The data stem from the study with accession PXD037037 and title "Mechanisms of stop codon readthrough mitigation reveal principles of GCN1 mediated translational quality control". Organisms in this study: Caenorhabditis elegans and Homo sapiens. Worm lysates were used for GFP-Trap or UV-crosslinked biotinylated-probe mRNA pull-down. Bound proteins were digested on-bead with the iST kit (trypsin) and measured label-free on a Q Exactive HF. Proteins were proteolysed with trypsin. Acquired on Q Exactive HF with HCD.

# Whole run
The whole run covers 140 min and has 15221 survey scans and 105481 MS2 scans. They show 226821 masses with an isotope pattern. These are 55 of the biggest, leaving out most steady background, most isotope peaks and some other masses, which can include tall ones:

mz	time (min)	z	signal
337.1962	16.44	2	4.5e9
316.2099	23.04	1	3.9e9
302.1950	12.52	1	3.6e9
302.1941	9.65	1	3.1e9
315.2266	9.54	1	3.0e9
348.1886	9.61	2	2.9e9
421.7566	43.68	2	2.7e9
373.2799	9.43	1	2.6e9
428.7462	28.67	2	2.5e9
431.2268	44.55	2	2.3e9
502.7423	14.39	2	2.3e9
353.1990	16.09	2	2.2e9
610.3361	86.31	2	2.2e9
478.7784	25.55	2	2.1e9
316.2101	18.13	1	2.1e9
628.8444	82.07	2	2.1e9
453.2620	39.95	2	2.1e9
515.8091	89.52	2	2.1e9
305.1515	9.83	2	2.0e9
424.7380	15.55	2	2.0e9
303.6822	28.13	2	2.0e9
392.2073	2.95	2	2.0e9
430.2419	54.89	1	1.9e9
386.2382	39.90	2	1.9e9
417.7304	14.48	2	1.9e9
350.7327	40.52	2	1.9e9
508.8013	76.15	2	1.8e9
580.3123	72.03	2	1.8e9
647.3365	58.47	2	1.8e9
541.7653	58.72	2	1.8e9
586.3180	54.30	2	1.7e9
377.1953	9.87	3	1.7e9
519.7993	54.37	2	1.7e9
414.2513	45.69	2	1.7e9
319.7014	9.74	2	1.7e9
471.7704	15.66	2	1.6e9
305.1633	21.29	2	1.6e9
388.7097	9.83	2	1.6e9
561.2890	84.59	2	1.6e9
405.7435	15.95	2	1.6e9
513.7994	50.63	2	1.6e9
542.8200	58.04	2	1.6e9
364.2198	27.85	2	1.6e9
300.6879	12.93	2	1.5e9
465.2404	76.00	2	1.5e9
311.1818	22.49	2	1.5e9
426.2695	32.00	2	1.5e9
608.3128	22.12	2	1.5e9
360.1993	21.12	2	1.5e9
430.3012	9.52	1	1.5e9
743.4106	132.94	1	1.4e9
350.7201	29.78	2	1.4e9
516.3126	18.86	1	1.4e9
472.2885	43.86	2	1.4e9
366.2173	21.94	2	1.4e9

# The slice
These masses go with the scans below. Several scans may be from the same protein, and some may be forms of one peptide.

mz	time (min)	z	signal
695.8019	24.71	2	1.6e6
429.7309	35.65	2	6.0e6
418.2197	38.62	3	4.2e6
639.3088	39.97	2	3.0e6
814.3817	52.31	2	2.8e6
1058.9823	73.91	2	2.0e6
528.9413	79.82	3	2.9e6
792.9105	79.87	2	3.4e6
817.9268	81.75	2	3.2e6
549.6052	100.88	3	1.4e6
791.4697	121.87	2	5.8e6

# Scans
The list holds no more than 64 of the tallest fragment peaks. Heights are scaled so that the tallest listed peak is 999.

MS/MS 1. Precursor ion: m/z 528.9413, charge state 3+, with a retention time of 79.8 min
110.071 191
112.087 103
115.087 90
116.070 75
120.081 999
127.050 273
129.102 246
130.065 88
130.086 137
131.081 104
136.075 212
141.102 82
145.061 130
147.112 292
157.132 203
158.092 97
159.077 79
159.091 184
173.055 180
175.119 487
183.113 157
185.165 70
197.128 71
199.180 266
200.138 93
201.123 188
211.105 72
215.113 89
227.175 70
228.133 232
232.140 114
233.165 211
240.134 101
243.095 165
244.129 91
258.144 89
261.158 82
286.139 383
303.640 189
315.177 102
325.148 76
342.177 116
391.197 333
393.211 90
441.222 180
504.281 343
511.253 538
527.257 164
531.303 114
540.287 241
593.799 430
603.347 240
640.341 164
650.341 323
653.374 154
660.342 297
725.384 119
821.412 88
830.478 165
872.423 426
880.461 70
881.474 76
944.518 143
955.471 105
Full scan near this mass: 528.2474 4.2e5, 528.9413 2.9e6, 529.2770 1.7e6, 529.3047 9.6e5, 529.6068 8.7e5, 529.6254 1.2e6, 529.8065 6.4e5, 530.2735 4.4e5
Fragment assignments:
- y1 +R, 175.119
- y2 +G, 232.140
- y4 +WL, 531.303
- y5 +E, 660.342
- y7 +PD, 872.423
- y10 2+ +SAR, 593.799
- y11 2+ +L, 650.341
- b2 +GD, 173.055
- b3 +I, 286.139
- y1-NH3, 158.092
- y2-NH3, 215.113
- a2, 145.061
- a3, 258.144
- int. SAR, 315.177
- imm R-NH3, 112.087
- imm W, 159.091
Putative peptide: GDILSARPDEWLGR
Certainty: very high, 99%
Likely co-fragmented peptide: TSPHGILDILVHER/3 at m/z 529.63, with y3 441.222, y4 540.287, y5 653.374, b8 821.412

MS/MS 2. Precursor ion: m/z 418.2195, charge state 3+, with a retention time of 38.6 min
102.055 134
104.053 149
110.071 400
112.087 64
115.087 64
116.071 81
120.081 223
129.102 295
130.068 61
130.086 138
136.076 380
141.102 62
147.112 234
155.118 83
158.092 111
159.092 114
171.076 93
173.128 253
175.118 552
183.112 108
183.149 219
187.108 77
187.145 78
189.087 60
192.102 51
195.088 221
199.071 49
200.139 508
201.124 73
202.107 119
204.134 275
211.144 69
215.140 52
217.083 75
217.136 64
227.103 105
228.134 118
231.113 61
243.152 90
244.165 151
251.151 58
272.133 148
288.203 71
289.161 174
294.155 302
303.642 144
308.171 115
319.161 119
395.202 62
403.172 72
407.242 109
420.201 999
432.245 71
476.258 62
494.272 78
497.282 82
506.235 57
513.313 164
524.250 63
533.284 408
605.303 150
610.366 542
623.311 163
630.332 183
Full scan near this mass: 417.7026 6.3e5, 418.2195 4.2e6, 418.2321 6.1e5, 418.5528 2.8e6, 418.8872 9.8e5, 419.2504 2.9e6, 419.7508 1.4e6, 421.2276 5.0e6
Fragment assignments:
- y1 +R, 175.118
- y2 +N, 289.161
- y3 +M, 420.201
- y4 +L, 533.284
- y5 +P, 630.332
- b3 +VGH, 294.155
- b4 +L, 407.242
- b5 +S, 494.272
- b6 +E, 623.311
- y1-NH3, 158.092
- y2-NH3, 272.133
- y3-NH3, 403.172
- b5-H2O, 476.258
- b6-H2O, 605.303
- a2, 129.102
- int. LS-CO, 173.128
- int. LS-H2O, 183.112
- int. PL-CO, 183.149
- int. SE-CO, 189.087
- int. GH, 195.088
- int. SE-H2O, 199.071
- int. LS, 201.124
- int. PL, 211.144
- int. SE, 217.083
- int. EP, 227.103
- int. HL, 251.151
- int. GHL, 308.171
- int. GHLS, 395.202
- imm E, 102.055
- imm M, 104.053
- imm H, 110.071
- imm R-NH3, 112.087
Putative peptide: VGHLSEPLMNR
Certainty: very high, 99%

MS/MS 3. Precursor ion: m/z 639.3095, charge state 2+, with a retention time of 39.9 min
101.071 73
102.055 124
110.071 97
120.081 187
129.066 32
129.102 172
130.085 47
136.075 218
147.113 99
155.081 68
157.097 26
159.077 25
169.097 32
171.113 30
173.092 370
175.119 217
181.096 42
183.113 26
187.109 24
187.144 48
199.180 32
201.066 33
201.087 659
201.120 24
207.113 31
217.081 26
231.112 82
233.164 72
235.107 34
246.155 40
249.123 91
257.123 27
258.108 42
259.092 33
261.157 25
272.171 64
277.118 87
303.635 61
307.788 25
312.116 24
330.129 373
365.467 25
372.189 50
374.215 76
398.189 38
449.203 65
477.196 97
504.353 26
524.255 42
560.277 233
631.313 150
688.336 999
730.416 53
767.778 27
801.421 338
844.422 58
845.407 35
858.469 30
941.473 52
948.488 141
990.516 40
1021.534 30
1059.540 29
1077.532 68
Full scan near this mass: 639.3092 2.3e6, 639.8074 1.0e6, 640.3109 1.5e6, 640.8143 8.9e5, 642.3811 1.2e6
Fragment assignments:
- y1 +R, 175.119
- y2 +A, 246.155
- y3 +Q, 374.215
- y5 +GE, 560.277
- y6 +A, 631.313
- y7 +G, 688.336
- y8 +I, 801.421
- y9 +F, 948.488
- y10 +E, 1077.532
- b2 +AE, 201.087
- b3 +E, 330.129
- b4 +F, 477.196
- b3-H2O, 312.116
- a2, 173.092
- a4, 449.203
- int. GA, 129.066
- int. IG, 171.113
- int. FI-CO, 233.164
- int. EF-CO, 249.123
- int. EQ, 258.108
- int. EE, 259.092
- int. FI, 261.157
- int. EF, 277.118
- imm Q, 101.071
- imm E, 102.055
- imm F, 120.081
Putative peptide: AEEFIGAGEQAR
Certainty: very high, 99%

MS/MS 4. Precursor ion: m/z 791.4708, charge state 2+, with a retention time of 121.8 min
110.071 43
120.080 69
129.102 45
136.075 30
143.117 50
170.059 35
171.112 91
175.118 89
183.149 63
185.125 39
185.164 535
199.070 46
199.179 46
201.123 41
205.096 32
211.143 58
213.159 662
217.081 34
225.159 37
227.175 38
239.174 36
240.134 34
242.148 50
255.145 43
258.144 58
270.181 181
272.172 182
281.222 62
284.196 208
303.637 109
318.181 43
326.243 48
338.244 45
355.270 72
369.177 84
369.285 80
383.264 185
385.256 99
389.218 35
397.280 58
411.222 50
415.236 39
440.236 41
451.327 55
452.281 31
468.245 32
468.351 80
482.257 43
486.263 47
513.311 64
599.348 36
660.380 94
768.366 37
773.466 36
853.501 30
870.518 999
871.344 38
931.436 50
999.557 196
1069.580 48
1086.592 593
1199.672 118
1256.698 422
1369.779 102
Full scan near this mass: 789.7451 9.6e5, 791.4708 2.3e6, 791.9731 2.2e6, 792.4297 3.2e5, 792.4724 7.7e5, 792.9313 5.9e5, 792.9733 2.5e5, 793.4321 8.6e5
Fragment assignments:
- y1 +R, 175.118
- y2 +P, 272.172
- y3 +L, 385.256
- y4 +Q, 513.311
- y5 +F, 660.380
- y6 +I, 773.466
- y7 +P, 870.518
- y8 +E, 999.557
- y9 +S, 1086.592
- y10 +L, 1199.672
- y11 +G, 1256.698
- y12 +L, 1369.779
- b2 +VL, 213.159
- b3 +L, 326.243
- b4 +G, 383.264
- y2-NH3, 255.145
- a2, 185.164
- a4, 355.270
- int. LG-CO, 143.117
- int. LG, 171.112
- int. PI-CO, 183.149
- int. SE-H2O, 199.070
- int. LL-CO, 199.179
- int. LS, 201.123
- int. PI, 211.143
- int. SE, 217.081
- int. LL, 227.175
- int. GLS-H2O, 240.134
- int. QL, 242.148
- int. GLS, 258.144
- int. LLG, 284.196
- int. IFQ, 389.218
- int. LLGL, 397.280
- imm F, 120.080
Putative peptide: VLLGLSEPIFQLPR
Certainty: very high, 99%

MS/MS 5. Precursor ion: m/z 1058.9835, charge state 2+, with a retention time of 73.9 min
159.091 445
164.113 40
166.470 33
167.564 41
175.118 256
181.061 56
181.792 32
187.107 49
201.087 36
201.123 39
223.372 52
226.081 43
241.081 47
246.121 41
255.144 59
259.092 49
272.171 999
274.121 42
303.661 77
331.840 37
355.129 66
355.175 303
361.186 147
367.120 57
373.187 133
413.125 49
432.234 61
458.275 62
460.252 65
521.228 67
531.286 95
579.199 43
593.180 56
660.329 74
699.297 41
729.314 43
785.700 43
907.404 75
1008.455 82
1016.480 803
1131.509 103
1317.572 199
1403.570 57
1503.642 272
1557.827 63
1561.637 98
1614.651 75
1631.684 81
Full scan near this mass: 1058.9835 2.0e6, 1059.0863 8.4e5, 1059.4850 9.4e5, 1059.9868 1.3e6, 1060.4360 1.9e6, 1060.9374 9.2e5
Fragment assignments:
- y1 +R, 175.118
- y3 +GE, 361.186
- y4 +V, 460.252
- y5 +A, 531.286
- y6 +E, 660.329
- y9 +PC[+57.0215]V, 1016.480
- y10 +D, 1131.509
- y12 +GE, 1317.572
- y14 +GE, 1503.642
- y15 +Q, 1631.684
- b2 +VS, 187.107
- b3 +W, 373.187
- y15-NH3, 1614.651
- b3-H2O, 355.175
- int. EA, 201.087
- int. SW, 274.121
- imm W, 159.091
Putative peptide: VSWIQGEGEDPC[+57.0215]VEAVGER
Certainty: very high, 99%

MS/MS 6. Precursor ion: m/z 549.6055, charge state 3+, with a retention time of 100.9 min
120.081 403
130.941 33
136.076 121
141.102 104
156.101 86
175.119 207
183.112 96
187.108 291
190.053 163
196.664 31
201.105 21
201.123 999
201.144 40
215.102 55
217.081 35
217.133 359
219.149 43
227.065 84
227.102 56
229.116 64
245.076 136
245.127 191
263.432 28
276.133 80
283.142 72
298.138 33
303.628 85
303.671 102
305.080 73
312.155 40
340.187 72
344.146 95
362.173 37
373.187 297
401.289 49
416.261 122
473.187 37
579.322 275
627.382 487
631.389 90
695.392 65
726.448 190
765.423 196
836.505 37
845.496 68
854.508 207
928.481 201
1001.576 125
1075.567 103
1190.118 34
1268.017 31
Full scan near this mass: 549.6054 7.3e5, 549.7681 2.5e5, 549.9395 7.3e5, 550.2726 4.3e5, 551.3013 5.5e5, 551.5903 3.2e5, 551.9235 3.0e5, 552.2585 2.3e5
Fragment assignments:
- y1 +R, 175.119
- y4 +GAI, 416.261
- y5 +Y, 579.322
- y6 +K[+58.0055], 765.423
- y7 +Y, 928.481
- y8 +F, 1075.567
- b2 +DI, 229.116
- b4 +ED, 473.187
- a2, 201.123
- int. EDV, 344.146
- imm F, 120.081
- imm Y, 136.076
Putative peptide: DIEDVFYK[+58.0055]YGAIR
Certainty: moderate, 75%

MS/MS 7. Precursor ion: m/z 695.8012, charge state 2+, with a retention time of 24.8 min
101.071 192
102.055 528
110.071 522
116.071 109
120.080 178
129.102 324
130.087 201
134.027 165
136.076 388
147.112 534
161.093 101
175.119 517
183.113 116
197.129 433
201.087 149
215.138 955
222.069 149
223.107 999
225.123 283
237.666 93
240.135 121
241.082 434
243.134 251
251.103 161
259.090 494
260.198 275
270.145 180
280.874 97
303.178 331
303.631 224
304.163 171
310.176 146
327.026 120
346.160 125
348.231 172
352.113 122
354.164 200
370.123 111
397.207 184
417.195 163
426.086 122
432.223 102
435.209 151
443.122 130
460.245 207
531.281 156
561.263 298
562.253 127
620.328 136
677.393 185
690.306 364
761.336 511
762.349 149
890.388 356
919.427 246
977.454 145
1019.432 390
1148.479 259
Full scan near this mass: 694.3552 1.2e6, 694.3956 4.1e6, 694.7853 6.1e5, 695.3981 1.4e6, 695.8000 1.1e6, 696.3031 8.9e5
Fragment assignments:
- y1 +R, 175.119
- y2 +Q, 303.178
- y3 +E, 432.223
- y4 +E, 561.263
- y5 +E, 690.306
- y6 +A, 761.336
- y7 +E, 890.388
- y8 +E, 1019.432
- y9 +E, 1148.479
- b2 +EL, 243.134
- b2-H2O, 225.123
- b3-H2O, 354.164
- a1, 102.055
- a2, 215.138
- imm Q, 101.071
Putative peptide: ELEEEAEEEQR
Certainty: very high, 99%

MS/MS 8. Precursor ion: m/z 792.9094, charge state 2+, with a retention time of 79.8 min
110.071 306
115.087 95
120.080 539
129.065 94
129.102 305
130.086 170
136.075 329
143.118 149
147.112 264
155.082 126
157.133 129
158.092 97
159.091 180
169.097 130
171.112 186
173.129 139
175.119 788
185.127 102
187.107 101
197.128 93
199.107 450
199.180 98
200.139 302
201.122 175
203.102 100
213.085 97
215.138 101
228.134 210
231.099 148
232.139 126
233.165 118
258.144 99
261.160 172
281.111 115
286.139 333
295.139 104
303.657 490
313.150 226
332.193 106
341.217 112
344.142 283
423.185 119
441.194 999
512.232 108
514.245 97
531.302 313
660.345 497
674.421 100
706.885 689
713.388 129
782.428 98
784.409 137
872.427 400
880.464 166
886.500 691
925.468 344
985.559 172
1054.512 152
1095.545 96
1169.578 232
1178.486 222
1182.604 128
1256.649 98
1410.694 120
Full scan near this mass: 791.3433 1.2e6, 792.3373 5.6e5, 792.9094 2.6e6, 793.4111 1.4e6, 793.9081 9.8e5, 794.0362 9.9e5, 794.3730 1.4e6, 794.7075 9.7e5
Same neutral mass as scan 1, in a different charge state and at about the same time. The peaks in common include that scan's b3, y1, y2, y4, y5 and y7.
Fragment assignments:
- y1 +R, 175.119
- y2 +G, 232.139
- y4 +WL, 531.302
- y5 +E, 660.345
- y7 +PD, 872.427
- y12 2+, 706.885
- b3 +GDI, 286.139
- b7, 713.388
- b9 +PD, 925.468
- b10 +E, 1054.512
- b13 +WLG, 1410.694
- y1-NH3, 158.092
- y10-NH3, 1169.578
- a3, 258.144
- imm W, 159.091
Putative peptide: GDILSARPDEWLGR
Certainty: very high, 99%

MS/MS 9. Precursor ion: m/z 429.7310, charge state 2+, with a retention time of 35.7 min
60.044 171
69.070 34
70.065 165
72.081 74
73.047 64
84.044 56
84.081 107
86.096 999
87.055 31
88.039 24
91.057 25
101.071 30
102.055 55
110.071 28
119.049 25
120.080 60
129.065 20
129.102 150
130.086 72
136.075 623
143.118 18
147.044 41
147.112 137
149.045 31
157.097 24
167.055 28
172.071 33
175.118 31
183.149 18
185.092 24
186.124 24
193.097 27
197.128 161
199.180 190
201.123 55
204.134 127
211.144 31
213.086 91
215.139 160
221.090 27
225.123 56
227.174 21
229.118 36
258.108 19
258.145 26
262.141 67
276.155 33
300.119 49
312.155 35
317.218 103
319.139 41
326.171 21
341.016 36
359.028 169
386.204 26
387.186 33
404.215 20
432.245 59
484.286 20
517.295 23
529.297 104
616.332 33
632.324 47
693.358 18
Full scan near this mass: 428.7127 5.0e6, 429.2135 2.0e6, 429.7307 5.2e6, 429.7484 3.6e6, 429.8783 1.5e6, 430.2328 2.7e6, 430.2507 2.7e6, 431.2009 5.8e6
Fragment assignments:
- y1 +K, 147.112
- y2 +G, 204.134
- y3 +L, 317.218
- y4 +D, 432.245
- y5 +P, 529.297
- y6 +S, 616.332
- y1-H2O, 129.102
- y1-NH3, 130.086
- y2-H2O, 186.124
- b2-H2O, 225.123
- b3-H2O, 312.155
- a1, 102.055
- a2, 215.139
- int. SP-CO, 157.097
- int. SP, 185.092
- int. LS, 201.123
- int. PD, 213.086
- int. DL, 229.118
- int. SPD, 300.119
- int. PDL, 326.171
- imm S, 60.044
- imm P, 70.065
- imm E-H2O, 84.044
- imm K-NH3, 84.081
- imm L/I, 86.096
- imm D, 88.039
Putative peptide: ELSPDLGK
Certainty: very high, 99%

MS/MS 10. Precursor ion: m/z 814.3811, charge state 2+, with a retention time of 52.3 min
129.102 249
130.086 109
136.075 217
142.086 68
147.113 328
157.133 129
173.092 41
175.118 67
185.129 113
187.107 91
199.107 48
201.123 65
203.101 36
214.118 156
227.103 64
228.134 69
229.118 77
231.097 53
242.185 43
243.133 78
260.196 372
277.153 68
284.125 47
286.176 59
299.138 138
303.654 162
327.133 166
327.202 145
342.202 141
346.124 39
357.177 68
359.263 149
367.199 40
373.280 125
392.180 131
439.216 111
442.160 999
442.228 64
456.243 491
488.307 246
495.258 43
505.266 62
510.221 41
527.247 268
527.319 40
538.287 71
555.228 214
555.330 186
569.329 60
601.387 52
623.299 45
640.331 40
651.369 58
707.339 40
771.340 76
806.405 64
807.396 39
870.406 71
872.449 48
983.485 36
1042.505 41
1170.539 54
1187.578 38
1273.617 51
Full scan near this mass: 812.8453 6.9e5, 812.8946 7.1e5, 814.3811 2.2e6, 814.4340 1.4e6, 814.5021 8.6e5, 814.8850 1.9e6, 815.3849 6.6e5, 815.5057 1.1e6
Fragment assignments:
- y1 +K, 147.113
- y3 +GY, 367.199
- y4 +Q, 495.258
- y6 +EM[+15.9949], 771.340
- y7 +V, 870.406
- y8 +L, 983.485
- b2 +IA, 185.129
- b3 +T, 286.176
- y1-H2O, 129.102
- y1-NH3, 130.086
- y6-CH4SO, 707.339
- y7-CH4SO, 806.405
- a2, 157.133
- imm Y, 136.075
Putative peptide: IATEDDLVEM[+15.9949]QGYK
Certainty: very high, 99%

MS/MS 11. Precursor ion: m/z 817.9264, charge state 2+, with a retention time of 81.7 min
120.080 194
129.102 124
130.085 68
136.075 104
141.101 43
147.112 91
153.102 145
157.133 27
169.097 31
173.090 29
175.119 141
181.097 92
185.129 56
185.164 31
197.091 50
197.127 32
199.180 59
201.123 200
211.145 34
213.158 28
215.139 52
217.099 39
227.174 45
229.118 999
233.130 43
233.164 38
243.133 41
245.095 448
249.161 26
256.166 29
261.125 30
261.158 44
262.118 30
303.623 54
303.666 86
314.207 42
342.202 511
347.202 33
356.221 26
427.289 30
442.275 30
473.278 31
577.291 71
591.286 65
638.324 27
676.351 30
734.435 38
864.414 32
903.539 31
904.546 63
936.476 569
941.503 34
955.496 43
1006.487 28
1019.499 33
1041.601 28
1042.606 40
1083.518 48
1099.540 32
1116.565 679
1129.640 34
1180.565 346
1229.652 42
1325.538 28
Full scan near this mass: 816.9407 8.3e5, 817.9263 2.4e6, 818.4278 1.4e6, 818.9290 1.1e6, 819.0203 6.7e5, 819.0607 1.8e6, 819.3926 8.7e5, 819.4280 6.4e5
Fragment assignments:
- y1 +R, 175.119
- y3 +AT, 347.202
- y5 +TE, 577.291
- y8 +PYV, 936.476
- y9 +M[+15.9949], 1083.518
- y10 +P, 1180.565
- b2 +VE, 229.118
- b3 +I, 342.202
- y10-CH4SO, 1116.565
- y11-CH4SO, 1229.652
- y11-H2O 2+, 638.324
- a2, 201.123
- a3, 314.207
- int. AT, 173.090
- int. IL-CO, 199.180
- int. LP, 211.145
- int. EI-CO, 215.139
- int. PM[+15.9949]-CO, 217.099
- int. IL, 227.174
- int. PY-CO, 233.130
- int. EI, 243.133
- int. PM[+15.9949], 245.095
- int. PY, 261.125
- imm Y, 136.075
Putative peptide: VEILPM[+15.9949]PYVTEATR
Certainty: very high, 99%

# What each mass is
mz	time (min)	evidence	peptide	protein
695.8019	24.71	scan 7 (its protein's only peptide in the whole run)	ELEEEAEEEQR	PDCL3 (rests on one peptide)
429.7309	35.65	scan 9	ELSPDLGK	HERC5
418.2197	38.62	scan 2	VGHLSEPLMNR	TBRG4
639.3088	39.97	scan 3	AEEFIGAGEQAR	CHPF2
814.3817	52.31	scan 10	IATEDDLVEM[+15.9949]QGYK	MFN1
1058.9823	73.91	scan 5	VSWIQGEGEDPC[+57.0215]VEAVGER	CHPF2
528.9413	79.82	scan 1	GDILSARPDEWLGR	CHPF2
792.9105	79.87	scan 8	GDILSARPDEWLGR	CHPF2
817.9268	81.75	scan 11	VEILPM[+15.9949]PYVTEATR	CHPF2
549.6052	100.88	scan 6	DIEDVFYK[+58.0055]YGAIR (uncertain)	SRSF1, if the peptide is right
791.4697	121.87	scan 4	VLLGLSEPIFQLPR	MFN1

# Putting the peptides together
- Scans 1, 3, 5, 8 and 11: 4 peptides of Chondroitin sulfate glucuronyltransferase (CHPF2, Q9P2E5, Homo sapiens). These scans cover residues 31-49, 210-221, 248-261 and 475-488 of its 772 residues.
- Scans 4 and 10: 2 peptides of Mitofusin-1 (MFN1, Q8IWA4, Homo sapiens). These scans cover residues 48-61 and 544-557 of its 741 residues.